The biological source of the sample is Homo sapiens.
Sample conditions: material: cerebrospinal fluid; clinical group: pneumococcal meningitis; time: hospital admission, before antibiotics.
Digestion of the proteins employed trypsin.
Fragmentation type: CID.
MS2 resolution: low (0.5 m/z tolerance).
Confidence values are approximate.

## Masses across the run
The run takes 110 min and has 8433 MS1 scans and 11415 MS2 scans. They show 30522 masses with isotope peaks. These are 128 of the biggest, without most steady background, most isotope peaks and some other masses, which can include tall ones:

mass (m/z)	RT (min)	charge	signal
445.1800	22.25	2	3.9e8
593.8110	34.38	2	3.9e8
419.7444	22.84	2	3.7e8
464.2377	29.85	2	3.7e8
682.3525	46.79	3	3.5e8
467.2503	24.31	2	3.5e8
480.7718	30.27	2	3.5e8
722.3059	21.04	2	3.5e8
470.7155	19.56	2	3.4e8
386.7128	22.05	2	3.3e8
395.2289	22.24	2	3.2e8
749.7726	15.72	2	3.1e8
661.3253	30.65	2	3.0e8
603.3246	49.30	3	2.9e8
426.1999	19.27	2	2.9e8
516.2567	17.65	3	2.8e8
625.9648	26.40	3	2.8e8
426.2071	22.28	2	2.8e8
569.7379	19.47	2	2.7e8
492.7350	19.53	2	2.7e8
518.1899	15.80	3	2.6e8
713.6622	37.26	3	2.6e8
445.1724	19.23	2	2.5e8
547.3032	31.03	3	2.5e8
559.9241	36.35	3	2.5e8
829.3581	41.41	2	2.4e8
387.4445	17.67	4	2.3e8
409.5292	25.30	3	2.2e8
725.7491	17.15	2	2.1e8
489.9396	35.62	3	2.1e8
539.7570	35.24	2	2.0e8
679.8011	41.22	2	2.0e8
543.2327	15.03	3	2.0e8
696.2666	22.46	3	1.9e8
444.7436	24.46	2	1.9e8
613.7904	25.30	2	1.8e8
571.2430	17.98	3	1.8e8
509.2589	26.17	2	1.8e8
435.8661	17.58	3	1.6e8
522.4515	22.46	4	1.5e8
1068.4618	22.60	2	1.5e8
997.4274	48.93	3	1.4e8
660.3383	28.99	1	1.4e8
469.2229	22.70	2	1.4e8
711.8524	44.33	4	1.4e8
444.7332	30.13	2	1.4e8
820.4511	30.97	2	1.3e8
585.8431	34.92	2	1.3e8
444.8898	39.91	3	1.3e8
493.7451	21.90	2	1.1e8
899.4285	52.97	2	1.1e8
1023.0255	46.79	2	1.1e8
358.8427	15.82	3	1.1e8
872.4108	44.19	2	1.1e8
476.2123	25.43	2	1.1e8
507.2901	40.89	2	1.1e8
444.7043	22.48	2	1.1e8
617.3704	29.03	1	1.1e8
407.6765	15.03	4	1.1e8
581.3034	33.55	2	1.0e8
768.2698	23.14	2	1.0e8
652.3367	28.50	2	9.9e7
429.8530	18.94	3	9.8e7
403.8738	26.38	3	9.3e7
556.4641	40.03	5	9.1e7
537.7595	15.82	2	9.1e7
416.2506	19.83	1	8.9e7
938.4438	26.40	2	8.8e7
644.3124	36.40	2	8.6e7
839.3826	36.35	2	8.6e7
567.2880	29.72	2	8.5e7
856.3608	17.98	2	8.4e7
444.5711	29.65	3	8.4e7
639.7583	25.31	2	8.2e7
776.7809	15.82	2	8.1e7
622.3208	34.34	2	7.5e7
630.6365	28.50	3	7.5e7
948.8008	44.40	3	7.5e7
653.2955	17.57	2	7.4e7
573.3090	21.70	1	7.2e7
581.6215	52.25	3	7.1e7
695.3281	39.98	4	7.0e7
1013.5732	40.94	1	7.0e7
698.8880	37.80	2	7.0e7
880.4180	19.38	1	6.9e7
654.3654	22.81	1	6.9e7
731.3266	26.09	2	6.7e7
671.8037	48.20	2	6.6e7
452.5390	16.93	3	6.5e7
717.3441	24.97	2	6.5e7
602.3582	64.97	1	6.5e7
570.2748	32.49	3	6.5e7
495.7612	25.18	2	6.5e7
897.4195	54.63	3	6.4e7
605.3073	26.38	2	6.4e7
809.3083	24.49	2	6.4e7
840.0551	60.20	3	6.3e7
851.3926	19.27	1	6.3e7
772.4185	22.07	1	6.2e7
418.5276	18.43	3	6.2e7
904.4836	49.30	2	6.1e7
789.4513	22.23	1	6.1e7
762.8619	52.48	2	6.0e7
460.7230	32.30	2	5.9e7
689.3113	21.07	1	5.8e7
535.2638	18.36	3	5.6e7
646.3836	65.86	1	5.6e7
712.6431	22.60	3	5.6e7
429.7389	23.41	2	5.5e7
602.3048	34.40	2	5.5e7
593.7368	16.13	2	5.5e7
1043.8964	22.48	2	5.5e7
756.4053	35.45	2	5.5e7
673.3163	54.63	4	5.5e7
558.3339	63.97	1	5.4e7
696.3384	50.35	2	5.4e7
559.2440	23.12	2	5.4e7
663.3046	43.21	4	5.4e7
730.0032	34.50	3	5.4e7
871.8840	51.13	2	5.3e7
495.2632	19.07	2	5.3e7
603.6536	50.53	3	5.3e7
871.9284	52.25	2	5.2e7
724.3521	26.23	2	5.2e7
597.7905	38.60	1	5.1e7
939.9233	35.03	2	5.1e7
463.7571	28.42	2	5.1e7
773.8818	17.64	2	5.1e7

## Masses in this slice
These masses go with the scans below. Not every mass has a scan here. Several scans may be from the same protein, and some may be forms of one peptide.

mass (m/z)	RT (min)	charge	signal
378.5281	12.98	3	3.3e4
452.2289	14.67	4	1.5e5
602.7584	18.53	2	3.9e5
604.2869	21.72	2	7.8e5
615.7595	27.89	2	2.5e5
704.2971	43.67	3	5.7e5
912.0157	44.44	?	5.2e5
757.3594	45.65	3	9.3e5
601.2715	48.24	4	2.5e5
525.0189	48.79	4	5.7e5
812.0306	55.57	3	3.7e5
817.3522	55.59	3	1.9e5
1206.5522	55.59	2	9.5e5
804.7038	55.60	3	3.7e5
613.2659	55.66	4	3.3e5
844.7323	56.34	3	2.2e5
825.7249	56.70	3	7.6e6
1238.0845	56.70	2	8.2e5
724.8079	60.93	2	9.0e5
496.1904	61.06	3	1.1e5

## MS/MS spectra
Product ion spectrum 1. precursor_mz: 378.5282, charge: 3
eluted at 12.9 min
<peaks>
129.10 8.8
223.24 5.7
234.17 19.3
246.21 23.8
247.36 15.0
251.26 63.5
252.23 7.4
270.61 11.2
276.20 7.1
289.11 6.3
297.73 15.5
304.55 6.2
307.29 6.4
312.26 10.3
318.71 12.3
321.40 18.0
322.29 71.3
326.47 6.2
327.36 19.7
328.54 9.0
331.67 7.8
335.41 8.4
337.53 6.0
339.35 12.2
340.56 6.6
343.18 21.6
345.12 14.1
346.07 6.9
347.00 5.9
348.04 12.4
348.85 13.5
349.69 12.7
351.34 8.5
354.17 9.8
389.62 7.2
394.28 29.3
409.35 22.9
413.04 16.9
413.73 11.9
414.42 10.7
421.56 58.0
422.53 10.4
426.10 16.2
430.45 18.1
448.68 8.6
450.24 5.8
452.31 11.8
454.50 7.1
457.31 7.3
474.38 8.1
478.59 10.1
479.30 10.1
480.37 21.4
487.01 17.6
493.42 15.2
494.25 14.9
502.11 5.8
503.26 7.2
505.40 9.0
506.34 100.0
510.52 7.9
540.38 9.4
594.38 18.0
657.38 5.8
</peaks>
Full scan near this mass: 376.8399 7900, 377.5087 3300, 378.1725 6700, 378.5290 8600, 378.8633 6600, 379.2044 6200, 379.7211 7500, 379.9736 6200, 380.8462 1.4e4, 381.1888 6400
Assignments: y2 = 276.20, y4 = 540.38, y5^2 = 321.40, y6^2 = 413.73, b2 = 251.26, b4 = 493.42, b5 = 594.38, b5^2 = 297.73, a2 = 223.24
Peptide call: LHGK[+57.0215]TTYEK
Assignment confidence: 50%
Not ruled out: [+57.0215]-LHGKTTYEK, probability 20%
Too few site-determining ions to place the modification firmly.
Protein: Lactotransferrin (LTF, P02788), if the peptide is right

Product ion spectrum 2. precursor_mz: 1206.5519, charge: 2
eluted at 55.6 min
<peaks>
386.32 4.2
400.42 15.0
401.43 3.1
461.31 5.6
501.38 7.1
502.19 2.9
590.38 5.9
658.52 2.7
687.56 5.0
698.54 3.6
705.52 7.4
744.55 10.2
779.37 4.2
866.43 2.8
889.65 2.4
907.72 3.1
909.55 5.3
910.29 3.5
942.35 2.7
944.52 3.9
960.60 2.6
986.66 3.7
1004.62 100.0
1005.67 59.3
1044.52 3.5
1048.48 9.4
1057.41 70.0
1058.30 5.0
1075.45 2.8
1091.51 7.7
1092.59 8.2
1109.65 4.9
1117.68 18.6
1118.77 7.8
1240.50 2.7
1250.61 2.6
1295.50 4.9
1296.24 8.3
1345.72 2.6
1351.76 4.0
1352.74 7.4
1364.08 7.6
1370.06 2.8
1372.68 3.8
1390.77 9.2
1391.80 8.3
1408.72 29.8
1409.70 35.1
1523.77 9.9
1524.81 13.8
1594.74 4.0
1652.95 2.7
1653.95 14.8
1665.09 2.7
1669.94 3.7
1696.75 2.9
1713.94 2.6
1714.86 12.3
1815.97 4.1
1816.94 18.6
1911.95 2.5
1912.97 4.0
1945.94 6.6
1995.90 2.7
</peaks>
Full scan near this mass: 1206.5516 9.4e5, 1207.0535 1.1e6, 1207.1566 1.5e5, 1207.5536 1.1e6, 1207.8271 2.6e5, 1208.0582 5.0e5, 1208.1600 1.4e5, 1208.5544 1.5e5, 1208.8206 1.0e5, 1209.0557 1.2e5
Assignments: y4 = 400.42, y5 = 501.38, y6 = 687.56, y7 = 744.55, y8 = 907.72, y9 = 1004.62, y10 = 1117.68, y12 = 1351.76, y14 = 1523.77, y15 = 1652.95, y16 = 1815.97, y19^2 = 1057.41, b11 = 1295.50, b16 = 1911.95, y19-H2O^2 or y19-NH3^2 = 1048.48, b12-H2O or y13-H2O = 1390.77, b12 or y13 = 1408.72, y4 iso1 = 401.43, y5 iso1 = 502.19, y9 iso1 = 1005.67, y10 iso1 = 1118.77
Peptide call: WLPAEYEDGFSLPYGWTPGVK
Assignment confidence: 99%
Protein: Myeloperoxidase (MPO, P05164)

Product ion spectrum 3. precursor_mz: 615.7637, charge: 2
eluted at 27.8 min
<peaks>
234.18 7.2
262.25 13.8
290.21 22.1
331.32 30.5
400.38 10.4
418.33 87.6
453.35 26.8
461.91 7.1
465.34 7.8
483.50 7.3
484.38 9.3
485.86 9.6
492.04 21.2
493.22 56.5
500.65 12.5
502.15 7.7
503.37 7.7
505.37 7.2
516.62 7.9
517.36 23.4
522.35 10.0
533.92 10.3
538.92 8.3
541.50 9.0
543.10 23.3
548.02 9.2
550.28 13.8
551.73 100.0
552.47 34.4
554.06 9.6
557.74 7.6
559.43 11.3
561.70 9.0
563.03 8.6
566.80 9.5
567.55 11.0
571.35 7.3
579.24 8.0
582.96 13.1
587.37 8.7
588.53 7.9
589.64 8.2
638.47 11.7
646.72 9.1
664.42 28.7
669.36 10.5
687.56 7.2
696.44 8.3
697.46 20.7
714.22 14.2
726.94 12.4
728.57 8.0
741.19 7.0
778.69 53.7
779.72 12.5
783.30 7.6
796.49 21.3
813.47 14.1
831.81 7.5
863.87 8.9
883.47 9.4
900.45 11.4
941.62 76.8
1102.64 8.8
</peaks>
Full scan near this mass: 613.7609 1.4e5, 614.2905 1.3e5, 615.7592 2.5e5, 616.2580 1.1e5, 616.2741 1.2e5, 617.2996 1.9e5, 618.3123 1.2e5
Assignments: y2 = 234.18, y3 = 331.32, y4 = 418.33, y5 = 517.36, y6 = 664.42, y7 = 778.69, y8 = 941.62, b2 = 290.21, b3 = 453.35, b5 = 714.22, b6 = 813.47, b7 = 900.45, b4-NH3 = 550.28, b5-H2O = 696.44, b6-NH3 = 796.49, b7-NH3 = 883.47, a2 = 262.25, y7 iso1 = 779.72
Peptide call: C[+57.0215]EYNFVSPSK
Assignment confidence: 99%
Protein: Complement factor H-related protein 1 (CFHR1, Q03591) (or a close relative)

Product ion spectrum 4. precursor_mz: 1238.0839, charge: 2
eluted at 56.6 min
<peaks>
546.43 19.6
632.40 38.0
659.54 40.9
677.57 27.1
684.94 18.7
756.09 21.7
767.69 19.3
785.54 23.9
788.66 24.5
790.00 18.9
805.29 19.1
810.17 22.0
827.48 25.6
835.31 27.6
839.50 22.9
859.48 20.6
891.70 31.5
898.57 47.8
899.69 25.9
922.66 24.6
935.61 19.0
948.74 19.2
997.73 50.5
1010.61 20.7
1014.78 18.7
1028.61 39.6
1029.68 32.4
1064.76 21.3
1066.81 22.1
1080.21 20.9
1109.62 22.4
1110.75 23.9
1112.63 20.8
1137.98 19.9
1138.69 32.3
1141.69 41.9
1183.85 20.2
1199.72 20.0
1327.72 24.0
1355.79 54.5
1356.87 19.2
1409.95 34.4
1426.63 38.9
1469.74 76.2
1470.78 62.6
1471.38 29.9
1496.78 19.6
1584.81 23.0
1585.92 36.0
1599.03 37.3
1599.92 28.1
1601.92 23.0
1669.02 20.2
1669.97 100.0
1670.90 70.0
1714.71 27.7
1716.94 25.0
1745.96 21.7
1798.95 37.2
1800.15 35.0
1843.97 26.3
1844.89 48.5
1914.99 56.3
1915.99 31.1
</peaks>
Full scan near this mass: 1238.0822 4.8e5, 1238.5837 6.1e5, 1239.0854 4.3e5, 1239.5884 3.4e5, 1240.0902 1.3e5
Assignments: y6 = 632.40, y8 = 891.70, y9 = 1028.61, y10 = 1141.69, y12 = 1355.79, y13 = 1469.74, y14 = 1599.03, y15 = 1669.97, y16 = 1798.95, y19^2 = 1064.76, b6 = 677.57, b14 = 1584.81, b16 = 1843.97, b16^2 = 922.66, b17 = 1914.99, y9-H2O = 1010.61, b5-H2O = 546.43, b8-H2O = 859.48, y9 iso1 = 1029.68, y12 iso1 = 1356.87, y13 iso1 = 1470.78, y14 iso1 = 1599.92, y15 iso1 = 1670.90, b17 iso1 = 1915.99
Peptide call: SLFTDLEAENDVLHC[+57.0215]VAFAVPK
Assignment confidence: 99%
Protein: Alpha-2-macroglobulin (A2M, P01023)

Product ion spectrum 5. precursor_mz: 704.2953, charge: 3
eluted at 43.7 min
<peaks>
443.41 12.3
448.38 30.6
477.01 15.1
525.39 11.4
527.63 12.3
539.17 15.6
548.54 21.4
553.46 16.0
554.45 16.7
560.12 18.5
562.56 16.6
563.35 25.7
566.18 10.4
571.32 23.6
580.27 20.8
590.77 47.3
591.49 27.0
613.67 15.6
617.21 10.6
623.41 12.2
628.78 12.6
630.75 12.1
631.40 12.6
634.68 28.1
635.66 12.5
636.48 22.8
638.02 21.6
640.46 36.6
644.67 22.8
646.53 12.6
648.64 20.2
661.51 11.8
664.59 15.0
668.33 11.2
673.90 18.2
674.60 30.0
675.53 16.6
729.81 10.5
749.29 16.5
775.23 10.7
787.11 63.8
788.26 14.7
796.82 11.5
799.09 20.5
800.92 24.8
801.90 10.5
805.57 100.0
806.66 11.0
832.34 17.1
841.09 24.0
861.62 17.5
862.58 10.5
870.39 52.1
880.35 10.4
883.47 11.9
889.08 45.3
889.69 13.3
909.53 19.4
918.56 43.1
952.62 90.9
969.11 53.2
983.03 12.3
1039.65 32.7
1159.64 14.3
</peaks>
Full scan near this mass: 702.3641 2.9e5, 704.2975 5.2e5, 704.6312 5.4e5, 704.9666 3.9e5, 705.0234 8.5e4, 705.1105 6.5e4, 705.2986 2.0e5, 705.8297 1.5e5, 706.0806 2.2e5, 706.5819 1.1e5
Assignments: y4 = 448.38, y5 = 563.35, y7 = 805.57, y8 = 952.62, y8^2 = 477.01, y9 = 1039.65, y14^2 = 861.62, y15^2 = 918.56, y16^2 = 969.11, b10 = 1159.64, b10^2 = 580.27, b13^2 = 775.23, b17^2 = 983.03, b15-H2O^2 = 889.08, b8 or y15-H2O^2 = 909.53, y7 iso1 = 806.66
Peptide call: SSTNEKDM[+15.9949]YSFLEDMGLK
Assignment confidence: 99%
Protein: Alpha-2-macroglobulin (A2M, P01023)

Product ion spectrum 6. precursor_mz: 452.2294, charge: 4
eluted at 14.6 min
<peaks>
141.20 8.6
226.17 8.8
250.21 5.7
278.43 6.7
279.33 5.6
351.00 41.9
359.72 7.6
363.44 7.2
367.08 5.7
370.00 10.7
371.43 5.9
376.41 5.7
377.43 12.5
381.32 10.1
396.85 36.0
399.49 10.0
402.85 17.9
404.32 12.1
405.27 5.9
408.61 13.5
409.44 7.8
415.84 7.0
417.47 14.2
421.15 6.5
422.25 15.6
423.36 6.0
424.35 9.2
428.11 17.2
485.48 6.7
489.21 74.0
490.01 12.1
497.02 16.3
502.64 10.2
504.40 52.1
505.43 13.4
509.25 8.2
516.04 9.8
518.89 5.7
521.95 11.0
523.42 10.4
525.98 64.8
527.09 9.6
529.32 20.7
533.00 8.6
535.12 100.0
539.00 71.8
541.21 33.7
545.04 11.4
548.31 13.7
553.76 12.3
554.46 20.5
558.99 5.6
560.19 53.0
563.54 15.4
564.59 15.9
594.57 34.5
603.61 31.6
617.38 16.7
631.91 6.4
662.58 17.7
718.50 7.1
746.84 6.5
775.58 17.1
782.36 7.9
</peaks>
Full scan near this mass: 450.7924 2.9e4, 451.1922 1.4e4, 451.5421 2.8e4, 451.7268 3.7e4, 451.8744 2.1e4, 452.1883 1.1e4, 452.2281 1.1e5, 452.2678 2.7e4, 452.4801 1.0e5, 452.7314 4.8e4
Assignments: no ion series assigned
Peptide call: unidentified

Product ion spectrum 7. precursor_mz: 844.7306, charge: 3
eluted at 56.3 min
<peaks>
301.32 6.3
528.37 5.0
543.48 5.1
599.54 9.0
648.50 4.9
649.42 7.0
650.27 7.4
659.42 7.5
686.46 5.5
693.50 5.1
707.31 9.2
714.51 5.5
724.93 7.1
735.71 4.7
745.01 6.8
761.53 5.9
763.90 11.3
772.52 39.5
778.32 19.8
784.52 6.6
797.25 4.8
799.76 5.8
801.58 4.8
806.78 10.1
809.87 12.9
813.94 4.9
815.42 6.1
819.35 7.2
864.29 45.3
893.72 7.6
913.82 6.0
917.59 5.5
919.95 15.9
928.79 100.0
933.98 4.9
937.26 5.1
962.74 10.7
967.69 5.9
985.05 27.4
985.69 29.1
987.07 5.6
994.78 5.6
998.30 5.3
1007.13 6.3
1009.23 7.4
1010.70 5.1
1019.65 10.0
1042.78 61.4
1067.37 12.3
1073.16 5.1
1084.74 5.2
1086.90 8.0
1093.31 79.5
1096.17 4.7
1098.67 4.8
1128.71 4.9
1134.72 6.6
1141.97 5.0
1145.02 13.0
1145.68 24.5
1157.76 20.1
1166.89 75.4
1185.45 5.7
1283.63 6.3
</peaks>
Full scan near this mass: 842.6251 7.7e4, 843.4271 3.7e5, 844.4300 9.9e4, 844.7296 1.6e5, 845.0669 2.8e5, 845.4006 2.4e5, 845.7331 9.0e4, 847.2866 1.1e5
Assignments: y12^2 = 707.31, y13^2 = 763.90, y15^2 = 864.29, y16^2 = 928.79, y17^2 = 985.05, y18^2 = 1042.78, y19^2 = 1093.31, y20^2 = 1166.89, b20^2 = 1145.02, y7-NH3 = 714.51, y20-H2O^2 = 1157.76, y21-H2O^3 = 809.87, y20^3 or a7 = 778.32, b19-H2O^2 or b19-NH3^2 = 1086.90
Peptide call: SLFTDLEAENDVLH[+57.0215]C[+57.0215]VAFAVPK
Assignment confidence: 65%
Protein: Alpha-2-macroglobulin (A2M, P01023), if the peptide is right

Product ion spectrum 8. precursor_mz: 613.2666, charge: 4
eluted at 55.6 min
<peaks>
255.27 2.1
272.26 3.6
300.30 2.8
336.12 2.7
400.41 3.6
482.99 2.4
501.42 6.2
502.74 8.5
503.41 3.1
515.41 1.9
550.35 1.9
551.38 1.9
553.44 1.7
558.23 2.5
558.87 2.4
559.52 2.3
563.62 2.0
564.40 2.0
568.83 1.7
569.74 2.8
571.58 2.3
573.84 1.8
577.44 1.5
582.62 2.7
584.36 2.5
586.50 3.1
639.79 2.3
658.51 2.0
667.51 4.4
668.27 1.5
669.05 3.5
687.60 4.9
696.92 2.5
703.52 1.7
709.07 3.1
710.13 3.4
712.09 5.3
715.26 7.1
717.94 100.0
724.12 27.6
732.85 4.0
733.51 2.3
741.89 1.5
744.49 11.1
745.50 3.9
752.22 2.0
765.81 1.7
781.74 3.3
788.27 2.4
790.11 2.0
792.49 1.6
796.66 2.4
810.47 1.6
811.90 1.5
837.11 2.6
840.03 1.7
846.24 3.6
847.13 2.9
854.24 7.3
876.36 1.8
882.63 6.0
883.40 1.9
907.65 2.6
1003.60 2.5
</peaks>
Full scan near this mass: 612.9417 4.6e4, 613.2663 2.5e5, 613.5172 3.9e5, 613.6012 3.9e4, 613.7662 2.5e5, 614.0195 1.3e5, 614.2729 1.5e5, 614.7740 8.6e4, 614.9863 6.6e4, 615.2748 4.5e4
Relative to scan 2, the neutral mass is about 37.95 Da heavier. Recurring here: scan 2's y4, y5, y6, y7 and y8.
Assignments: y4 = 400.41, y5 = 501.42, y6 = 687.60, y7 = 744.49, y8 = 907.65, y9^2 = 502.74, y10^2 = 559.52, b2 = 300.30, b12^2 = 724.12, a2 = 272.26, y7 iso1 = 745.50
Peptide call: WLPAEYEDGFSLPYGWTPGVK, carrying a calcium ion in place of two protons (+37.947 Da) at an undetermined site
Assignment confidence: 90%
Protein: Myeloperoxidase (MPO, P05164)

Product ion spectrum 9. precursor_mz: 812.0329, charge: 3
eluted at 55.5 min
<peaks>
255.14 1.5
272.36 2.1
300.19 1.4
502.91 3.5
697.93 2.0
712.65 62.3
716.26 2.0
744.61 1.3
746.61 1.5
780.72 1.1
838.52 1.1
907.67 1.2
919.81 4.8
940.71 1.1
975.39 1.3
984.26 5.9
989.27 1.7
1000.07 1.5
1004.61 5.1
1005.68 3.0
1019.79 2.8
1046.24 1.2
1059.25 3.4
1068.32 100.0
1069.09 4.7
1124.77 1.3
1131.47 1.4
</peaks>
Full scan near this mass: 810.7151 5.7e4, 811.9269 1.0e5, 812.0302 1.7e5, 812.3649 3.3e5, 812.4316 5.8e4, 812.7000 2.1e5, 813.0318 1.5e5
Assignments: y9 = 1004.61, y9^2 = 502.91, y16^2 = 919.81, y17^2 = 984.26, y18^2 = 1019.79, y19^2 = 1068.32, b12^2 = 716.26, y19-H2O^2 = 1059.25, a2 = 272.36, y9 iso1 = 1005.68
Peptide call: WLPAEYEDGFSLPYGWTPGVK and a sodium ion in place of a proton (+21.982 Da), position not fixed by the fragments
Assignment confidence: 40%
Protein: Myeloperoxidase (MPO, P05164), if the peptide is right

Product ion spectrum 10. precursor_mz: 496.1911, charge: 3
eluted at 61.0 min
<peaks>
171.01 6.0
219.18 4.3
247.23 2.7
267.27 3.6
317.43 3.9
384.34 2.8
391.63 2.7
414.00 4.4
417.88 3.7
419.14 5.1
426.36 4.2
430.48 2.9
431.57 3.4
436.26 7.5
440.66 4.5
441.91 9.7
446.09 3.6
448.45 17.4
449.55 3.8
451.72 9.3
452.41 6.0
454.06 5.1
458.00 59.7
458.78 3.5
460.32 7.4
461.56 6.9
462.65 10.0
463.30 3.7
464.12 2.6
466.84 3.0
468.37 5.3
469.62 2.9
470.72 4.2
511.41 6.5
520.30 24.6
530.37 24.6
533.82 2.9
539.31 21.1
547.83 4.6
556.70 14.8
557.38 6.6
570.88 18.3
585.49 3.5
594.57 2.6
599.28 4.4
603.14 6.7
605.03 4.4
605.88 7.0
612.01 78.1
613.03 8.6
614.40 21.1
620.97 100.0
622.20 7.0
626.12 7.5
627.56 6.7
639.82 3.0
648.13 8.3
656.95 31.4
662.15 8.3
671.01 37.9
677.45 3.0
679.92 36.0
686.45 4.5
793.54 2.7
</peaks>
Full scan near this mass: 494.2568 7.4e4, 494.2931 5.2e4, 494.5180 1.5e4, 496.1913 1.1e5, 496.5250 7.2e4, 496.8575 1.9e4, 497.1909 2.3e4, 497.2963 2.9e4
Assignments: no ion series assigned
Peptide call: no confident match

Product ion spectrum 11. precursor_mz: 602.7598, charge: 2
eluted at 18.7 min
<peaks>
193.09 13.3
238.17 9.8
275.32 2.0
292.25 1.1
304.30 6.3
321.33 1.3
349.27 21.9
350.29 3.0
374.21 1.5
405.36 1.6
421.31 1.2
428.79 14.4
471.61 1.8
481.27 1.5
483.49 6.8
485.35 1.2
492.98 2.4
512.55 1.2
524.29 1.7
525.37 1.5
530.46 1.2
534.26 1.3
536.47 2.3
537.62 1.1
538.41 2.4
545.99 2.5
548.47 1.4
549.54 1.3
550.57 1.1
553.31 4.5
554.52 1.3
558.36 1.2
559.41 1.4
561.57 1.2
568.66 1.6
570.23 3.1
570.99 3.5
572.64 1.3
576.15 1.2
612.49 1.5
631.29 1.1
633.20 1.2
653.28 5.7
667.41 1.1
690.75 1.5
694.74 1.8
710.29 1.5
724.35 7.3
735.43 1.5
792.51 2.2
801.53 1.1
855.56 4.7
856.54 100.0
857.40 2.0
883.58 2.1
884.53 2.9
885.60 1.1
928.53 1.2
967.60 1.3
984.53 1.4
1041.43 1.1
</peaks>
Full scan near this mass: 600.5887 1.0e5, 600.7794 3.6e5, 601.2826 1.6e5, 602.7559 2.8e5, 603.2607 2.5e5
Assignments: y4 = 483.49, y7 = 856.54, y7^2 = 428.79, y8^2 = 492.98, b2 = 349.27, a1 = 193.09, b2 iso1 = 350.29, y7 iso1 = 857.40
Peptide call: [+57.0215]-YQPM[+15.9949]EPNPR
Assignment confidence: 85%
Protein: Myeloperoxidase (MPO, P05164)

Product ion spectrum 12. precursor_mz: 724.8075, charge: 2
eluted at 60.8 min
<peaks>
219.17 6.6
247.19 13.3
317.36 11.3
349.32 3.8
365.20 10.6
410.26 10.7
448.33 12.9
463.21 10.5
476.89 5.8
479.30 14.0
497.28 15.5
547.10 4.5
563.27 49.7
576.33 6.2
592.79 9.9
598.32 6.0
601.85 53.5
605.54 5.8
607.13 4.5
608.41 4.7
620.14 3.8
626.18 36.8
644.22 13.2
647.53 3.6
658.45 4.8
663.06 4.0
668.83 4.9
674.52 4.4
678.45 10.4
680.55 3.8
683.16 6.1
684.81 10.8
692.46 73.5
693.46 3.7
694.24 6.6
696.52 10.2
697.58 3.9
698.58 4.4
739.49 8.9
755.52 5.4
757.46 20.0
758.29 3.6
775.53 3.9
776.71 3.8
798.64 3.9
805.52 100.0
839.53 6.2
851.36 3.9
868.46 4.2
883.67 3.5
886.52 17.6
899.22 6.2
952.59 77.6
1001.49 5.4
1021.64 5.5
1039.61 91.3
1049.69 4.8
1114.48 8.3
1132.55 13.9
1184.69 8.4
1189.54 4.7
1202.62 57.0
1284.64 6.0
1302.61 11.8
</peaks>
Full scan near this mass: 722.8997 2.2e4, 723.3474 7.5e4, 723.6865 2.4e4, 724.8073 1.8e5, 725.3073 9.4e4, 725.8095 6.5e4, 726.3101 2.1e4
Relative to scan 5, this peptide measures about 662.26 Da lighter. Recurring here: that scan's y4, y5, y7, y8, y8^2 and y9. Moved by the same mass: that scan's b10 to 497.28 (b4 here).
Assignments: y3 = 317.36, y4 = 448.33, y5 = 563.27, y6 = 692.46, y7 = 805.52, y8 = 952.59, y8^2 = 476.89, y9 = 1039.61, y10 = 1202.62, y10^2 = 601.85, b2 = 247.19, b3 = 410.26, b4 = 497.28, b5 = 644.22, b6 = 757.46, b7 = 886.52, b8 = 1001.49, b9 = 1132.55, b10 = 1189.54, b11 = 1302.61, y6-H2O = 674.52, y9-H2O = 1021.64, y10-H2O = 1184.69, y11-H2O^2 = 658.45, b4-H2O = 479.30, b6-H2O = 739.49, b7-H2O = 868.46, b9-H2O = 1114.48, b11-H2O = 1284.64, a2 = 219.17, y6 iso1 = 693.46, b6 iso1 = 758.29
Peptide call: DMYSFLEDMGLK
Assignment confidence: 99%
Protein: Alpha-2-macroglobulin (A2M, P01023)

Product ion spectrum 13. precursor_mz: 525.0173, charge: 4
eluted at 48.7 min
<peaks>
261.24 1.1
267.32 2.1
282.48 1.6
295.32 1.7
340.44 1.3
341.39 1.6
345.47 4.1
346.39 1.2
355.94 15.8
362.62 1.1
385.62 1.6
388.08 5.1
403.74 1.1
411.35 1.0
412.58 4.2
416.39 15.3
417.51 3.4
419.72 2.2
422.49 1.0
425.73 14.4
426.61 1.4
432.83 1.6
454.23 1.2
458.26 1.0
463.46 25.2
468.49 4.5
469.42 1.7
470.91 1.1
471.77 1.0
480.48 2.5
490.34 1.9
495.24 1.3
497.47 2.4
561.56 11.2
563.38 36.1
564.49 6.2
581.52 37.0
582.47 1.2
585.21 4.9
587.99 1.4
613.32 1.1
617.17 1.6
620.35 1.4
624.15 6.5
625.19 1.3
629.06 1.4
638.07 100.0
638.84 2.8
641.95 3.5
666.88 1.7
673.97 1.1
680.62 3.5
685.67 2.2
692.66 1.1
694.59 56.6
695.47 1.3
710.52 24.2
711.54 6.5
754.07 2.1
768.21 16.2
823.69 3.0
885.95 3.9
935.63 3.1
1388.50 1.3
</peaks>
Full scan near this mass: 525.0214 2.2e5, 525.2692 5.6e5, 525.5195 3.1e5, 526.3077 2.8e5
Assignments: y6 = 710.52, y6^2 = 355.94, y7 = 823.69, y7^2 = 412.58, b9 = 935.63, b9^2 = 468.49, b11^2 = 581.52, b12^2 = 638.07, b13^2 = 694.59, b13-H2O^2 = 685.67, b14-H2O^2 = 754.07, b4-H2O or y11-H2O^3 = 416.39, y6 iso1 = 711.54
Peptide call: ANFTSVVDTPEIIHAQQVK
Assignment confidence: 90%
Protein: Nebulin (NEB, P20929)

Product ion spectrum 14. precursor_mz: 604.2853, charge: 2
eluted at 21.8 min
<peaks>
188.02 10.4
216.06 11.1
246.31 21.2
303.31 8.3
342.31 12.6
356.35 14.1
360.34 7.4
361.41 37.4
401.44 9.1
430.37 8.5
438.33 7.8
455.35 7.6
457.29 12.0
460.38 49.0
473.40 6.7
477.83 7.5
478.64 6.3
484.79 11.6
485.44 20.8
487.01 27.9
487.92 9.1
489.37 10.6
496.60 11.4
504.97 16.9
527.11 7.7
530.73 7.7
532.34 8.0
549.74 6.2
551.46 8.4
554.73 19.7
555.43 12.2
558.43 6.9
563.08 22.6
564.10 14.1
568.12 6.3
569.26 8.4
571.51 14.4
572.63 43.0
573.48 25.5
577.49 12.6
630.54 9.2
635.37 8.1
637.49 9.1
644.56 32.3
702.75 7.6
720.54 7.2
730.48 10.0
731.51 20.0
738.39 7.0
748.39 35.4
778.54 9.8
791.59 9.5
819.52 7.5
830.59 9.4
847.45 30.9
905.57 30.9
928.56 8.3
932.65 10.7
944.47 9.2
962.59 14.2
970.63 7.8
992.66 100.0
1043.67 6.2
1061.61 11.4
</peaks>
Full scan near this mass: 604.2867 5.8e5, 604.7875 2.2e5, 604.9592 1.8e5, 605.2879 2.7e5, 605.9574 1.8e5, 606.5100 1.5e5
Assignments: y2 = 246.31, y3 = 361.41, y4 = 460.38, y5 = 573.48, y6 = 644.56, y7 = 791.59, y8 = 905.57, y9 = 992.66, y10^2 = 532.34, b3 = 303.31, b6 = 635.37, b7 = 748.39, b8 = 847.45, b9 = 962.59, b10 = 1061.61, y5-H2O = 555.43, b7-H2O = 730.48, b7-NH3 = 731.51, b9-H2O = 944.47, b10-H2O = 1043.67, a7 = 720.54, a8 = 819.52
Peptide call: [+57.0215]-SASNM[+15.9949]AIVDVK
Assignment confidence: 85%
Protein: Alpha-2-macroglobulin (A2M, P01023)

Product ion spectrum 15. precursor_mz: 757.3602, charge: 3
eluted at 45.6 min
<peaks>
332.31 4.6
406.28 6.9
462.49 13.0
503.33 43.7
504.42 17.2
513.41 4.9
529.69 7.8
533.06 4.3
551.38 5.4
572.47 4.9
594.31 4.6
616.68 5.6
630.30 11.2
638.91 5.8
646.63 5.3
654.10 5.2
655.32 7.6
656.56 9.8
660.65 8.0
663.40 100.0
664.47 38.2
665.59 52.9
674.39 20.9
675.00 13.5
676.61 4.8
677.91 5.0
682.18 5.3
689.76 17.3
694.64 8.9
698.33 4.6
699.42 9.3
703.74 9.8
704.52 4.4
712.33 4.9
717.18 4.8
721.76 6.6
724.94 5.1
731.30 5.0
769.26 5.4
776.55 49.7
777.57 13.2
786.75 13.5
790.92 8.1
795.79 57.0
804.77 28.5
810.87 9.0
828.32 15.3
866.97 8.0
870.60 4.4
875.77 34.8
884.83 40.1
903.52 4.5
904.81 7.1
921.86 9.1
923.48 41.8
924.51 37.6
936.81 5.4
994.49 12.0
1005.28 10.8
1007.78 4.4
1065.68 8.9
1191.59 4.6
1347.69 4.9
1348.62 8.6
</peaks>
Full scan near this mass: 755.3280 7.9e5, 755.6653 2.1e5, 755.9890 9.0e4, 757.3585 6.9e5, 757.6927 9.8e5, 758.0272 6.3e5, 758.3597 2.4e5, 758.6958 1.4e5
Assignments: y4 = 406.28, y5 = 503.33, y6 = 663.40, y7 = 776.55, y8 = 923.48, y8^2 = 462.49, y9 = 994.49, y10 = 1065.68, b13^2 = 638.91, b14 = 1347.69, b14^2 = 674.39, b16^2 = 804.77, b17^2 = 884.83, b20^2 = 1005.28, b14-H2O^2 = 665.59, b17-H2O^2 = 875.77, y5 iso1 = 504.42, y6 iso1 = 664.47, y7 iso1 = 777.57
Peptide call: GTPHGIILDSVDAAFIC[+57.0215]PGSSR
Assignment confidence: 99%
Protein: Hemopexin (HPX, P02790)

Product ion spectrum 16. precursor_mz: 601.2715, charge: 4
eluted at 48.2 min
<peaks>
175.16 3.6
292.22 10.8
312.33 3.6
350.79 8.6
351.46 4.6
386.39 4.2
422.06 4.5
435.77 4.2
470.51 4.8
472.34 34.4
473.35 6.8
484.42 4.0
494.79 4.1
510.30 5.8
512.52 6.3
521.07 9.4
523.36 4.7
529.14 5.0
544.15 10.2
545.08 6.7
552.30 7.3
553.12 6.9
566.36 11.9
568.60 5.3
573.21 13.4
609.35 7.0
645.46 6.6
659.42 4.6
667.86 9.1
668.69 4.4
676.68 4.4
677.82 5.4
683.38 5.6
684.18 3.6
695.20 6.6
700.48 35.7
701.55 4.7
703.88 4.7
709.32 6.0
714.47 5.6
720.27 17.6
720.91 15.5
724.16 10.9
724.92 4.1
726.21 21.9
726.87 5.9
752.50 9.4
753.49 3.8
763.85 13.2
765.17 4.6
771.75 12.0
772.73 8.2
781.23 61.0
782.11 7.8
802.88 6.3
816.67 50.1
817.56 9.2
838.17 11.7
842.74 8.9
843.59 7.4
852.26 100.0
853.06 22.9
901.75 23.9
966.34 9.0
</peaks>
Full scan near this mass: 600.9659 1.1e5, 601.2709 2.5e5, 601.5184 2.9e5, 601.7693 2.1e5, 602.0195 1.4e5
Assignments: y2 = 312.33, y3 = 472.34, y5 = 700.48, y5^2 = 350.79, y7 = 842.74, y19^3 = 726.21, b4 = 470.51, b14^2 = 781.23, b15^2 = 816.67, b16^2 = 852.26, b17^2 = 901.75, b18^2 = 966.34, y6 or y14-H2O^2 = 771.75, y3 iso1 = 473.35, y5 iso1 = 701.55
Peptide call: LLQDEFPGIPSPLDAAVEC[+57.0215]HR plus a potassium ion in place of a proton (+37.956 Da), site not determined
Assignment confidence: 90%
Protein: Hemopexin (HPX, P02790)

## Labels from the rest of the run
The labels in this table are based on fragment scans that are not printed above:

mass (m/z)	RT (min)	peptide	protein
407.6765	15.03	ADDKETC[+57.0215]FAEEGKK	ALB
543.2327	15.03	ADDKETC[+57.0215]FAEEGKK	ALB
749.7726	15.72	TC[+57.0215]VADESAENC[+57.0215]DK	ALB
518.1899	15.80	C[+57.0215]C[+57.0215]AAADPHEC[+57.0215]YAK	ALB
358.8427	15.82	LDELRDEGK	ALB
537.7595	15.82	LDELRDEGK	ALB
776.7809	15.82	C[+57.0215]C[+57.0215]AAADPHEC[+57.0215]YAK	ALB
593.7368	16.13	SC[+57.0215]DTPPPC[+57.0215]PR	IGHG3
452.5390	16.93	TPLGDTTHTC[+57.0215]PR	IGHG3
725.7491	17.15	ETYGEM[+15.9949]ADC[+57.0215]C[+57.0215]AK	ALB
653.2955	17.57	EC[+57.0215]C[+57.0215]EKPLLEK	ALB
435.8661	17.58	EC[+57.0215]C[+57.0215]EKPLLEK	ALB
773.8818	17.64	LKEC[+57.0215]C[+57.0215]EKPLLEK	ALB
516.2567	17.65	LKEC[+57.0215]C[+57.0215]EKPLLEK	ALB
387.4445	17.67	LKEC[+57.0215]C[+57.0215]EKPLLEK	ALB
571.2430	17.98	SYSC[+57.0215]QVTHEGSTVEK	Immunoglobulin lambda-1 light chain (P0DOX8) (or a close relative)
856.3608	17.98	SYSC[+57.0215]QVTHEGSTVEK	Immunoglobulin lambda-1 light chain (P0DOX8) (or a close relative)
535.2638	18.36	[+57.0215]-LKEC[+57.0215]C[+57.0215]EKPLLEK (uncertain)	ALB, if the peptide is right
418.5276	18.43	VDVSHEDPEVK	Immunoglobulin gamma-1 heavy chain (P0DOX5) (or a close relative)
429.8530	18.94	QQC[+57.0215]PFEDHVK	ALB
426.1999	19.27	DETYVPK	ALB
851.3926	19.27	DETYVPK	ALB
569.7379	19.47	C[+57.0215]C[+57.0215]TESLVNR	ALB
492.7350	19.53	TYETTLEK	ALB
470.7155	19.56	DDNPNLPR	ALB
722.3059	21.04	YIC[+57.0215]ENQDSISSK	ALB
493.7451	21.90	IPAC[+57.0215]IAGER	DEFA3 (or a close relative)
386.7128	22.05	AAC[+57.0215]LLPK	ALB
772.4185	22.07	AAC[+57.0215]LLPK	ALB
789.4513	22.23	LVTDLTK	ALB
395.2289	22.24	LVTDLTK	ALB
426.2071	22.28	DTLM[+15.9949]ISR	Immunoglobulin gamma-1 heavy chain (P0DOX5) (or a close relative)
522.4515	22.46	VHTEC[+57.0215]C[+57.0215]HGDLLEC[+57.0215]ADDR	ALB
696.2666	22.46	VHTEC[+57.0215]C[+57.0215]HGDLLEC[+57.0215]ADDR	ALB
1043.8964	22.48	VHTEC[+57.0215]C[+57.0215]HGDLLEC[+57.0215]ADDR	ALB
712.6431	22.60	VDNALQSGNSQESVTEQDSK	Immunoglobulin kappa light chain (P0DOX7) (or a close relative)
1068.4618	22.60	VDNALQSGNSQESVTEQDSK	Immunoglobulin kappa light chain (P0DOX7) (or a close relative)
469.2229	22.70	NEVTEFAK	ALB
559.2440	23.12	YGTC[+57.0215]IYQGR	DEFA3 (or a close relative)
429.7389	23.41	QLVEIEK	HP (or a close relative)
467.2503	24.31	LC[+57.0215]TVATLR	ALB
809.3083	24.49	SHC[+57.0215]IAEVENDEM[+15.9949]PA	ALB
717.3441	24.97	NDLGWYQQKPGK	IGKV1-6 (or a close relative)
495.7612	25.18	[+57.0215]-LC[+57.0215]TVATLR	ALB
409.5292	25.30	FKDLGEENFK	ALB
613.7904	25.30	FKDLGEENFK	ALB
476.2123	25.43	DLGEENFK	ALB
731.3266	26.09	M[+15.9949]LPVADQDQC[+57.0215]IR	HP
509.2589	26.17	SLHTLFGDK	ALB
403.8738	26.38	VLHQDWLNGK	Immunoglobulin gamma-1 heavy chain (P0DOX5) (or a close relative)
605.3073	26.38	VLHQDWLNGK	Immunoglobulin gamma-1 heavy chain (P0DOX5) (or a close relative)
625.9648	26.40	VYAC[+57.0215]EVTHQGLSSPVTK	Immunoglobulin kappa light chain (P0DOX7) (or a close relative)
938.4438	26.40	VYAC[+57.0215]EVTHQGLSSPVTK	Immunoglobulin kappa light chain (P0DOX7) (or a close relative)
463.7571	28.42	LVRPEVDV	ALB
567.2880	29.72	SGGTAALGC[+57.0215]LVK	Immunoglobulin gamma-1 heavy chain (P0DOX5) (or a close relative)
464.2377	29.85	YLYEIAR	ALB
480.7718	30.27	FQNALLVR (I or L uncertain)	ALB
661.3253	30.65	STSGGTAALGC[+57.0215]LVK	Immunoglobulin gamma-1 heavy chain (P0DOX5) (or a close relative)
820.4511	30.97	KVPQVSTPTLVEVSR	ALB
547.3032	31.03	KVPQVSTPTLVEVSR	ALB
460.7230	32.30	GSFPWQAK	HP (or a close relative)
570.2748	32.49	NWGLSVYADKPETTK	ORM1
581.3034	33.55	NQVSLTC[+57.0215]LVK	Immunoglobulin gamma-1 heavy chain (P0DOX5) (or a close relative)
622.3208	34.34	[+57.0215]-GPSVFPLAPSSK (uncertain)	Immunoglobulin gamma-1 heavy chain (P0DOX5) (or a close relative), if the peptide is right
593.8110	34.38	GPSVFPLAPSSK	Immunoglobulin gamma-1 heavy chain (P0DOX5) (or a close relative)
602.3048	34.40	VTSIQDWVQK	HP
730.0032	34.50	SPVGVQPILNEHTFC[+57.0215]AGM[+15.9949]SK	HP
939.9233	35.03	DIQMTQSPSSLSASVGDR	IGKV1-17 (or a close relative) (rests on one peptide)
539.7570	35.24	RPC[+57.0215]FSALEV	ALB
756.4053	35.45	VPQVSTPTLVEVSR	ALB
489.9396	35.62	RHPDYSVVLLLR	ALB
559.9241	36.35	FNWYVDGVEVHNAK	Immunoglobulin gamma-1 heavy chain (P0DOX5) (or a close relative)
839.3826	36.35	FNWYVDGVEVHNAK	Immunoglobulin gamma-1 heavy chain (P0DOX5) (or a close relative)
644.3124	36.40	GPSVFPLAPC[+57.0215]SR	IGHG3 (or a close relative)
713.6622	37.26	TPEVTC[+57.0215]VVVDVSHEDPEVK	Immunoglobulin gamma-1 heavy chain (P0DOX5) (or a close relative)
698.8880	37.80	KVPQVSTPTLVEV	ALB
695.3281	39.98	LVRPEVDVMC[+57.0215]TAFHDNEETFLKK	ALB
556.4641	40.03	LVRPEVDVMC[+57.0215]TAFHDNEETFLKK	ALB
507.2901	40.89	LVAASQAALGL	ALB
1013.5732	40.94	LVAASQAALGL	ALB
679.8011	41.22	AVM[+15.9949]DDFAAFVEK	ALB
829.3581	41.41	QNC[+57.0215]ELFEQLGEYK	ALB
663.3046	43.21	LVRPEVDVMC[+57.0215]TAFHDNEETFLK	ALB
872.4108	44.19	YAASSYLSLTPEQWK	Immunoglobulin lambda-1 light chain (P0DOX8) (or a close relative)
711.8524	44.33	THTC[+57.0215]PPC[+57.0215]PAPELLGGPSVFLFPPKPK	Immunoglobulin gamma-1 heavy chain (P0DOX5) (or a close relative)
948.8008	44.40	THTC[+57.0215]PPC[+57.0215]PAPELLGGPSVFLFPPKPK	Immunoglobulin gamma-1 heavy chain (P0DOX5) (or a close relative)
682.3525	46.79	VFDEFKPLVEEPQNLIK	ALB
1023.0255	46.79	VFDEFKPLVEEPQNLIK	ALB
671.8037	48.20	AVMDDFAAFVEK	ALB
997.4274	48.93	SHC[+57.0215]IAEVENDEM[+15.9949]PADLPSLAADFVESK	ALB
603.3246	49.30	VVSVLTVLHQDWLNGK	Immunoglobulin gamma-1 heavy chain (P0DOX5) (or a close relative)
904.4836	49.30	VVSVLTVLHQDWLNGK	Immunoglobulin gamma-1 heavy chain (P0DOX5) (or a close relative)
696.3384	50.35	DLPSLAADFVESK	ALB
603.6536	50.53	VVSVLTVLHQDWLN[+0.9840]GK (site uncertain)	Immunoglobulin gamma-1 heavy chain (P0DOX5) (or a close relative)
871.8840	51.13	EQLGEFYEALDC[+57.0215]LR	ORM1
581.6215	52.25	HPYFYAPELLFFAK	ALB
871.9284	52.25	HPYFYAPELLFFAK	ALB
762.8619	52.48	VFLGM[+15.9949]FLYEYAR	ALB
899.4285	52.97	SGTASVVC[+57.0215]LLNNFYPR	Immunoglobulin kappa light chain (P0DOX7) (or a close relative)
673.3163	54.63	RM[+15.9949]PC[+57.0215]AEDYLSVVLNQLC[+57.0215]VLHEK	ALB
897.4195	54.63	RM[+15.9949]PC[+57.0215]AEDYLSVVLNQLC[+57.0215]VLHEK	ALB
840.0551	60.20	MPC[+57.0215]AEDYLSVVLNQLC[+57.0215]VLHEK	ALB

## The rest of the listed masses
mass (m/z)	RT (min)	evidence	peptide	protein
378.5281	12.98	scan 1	LHGK[+57.0215]TTYEK (only a guess)	LTF, if the peptide is right
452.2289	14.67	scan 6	unknown	-
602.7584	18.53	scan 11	[+57.0215]-YQPM[+15.9949]EPNPR	MPO
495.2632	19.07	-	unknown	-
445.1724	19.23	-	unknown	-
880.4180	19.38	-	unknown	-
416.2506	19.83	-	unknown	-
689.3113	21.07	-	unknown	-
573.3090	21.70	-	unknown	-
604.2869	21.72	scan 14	[+57.0215]-SASNM[+15.9949]AIVDVK	A2M
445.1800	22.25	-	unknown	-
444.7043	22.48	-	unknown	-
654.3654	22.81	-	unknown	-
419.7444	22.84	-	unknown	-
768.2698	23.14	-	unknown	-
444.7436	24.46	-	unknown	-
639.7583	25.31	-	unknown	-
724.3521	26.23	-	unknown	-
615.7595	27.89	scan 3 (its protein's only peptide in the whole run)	C[+57.0215]EYNFVSPSK	CFHR1 (or a close relative) (rests on one peptide)
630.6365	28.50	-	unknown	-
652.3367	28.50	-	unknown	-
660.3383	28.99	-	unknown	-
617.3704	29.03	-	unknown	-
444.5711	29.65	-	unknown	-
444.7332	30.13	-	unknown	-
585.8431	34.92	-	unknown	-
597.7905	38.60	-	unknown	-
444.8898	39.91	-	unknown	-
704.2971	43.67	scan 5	SSTNEKDM[+15.9949]YSFLEDMGLK	A2M
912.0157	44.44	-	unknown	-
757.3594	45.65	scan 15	GTPHGIILDSVDAAFIC[+57.0215]PGSSR	HPX
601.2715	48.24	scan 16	LLQDEFPGIPSPLDAAVEC[+57.0215]HR and a potassium ion in place of a proton (+37.956 Da), position not fixed by the fragments	HPX
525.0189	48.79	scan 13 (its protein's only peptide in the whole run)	ANFTSVVDTPEIIHAQQVK	NEB (rests on one peptide)
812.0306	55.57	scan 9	WLPAEYEDGFSLPYGWTPGVK and a sodium ion in place of a proton (+21.982 Da), position not fixed by the fragments (only a guess)	MPO, if the peptide is right
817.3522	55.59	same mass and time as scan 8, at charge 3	WLPAEYEDGFSLPYGWTPGVK + a calcium ion in place of two protons (+37.947 Da) (site open)	MPO
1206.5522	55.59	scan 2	WLPAEYEDGFSLPYGWTPGVK	MPO
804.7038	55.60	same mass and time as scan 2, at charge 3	WLPAEYEDGFSLPYGWTPGVK	MPO
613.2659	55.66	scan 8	WLPAEYEDGFSLPYGWTPGVK with a calcium ion in place of two protons (+37.947 Da); the site is not settled	MPO
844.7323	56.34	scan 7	SLFTDLEAENDVLH[+57.0215]C[+57.0215]VAFAVPK (uncertain)	A2M, if the peptide is right
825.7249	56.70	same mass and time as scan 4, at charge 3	SLFTDLEAENDVLHC[+57.0215]VAFAVPK	A2M
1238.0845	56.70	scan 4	SLFTDLEAENDVLHC[+57.0215]VAFAVPK	A2M
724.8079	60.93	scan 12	DMYSFLEDMGLK	A2M
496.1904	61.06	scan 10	unknown	-
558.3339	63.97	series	likely a PEG-type polymer or detergent, in a series 44.026 Da apart in neutral mass	-
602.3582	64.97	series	likely a PEG-type polymer or detergent, in a series 44.026 Da apart in neutral mass	-
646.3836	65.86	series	likely a PEG-type polymer or detergent, in a series 44.026 Da apart in neutral mass	-

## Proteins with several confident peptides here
- Scans 2, 8 and 11: 2 peptides of Myeloperoxidase (MPO, P05164). These scans cover residues 198-218 and 516-524 of its 745 residues. Scan 9 may belong here too.
- Scans 4, 5, 12 and 14: 4 peptides of Alpha-2-macroglobulin (A2M, P01023). These scans cover residues 72-93, 659-676 and 1374-1384 of its 1474 residues. Scan 7 may belong here too.
- Scans 15 and 16: 2 peptides of Hemopexin (HPX, P02790). These scans cover residues 131-151 and 350-371 of its 462 residues.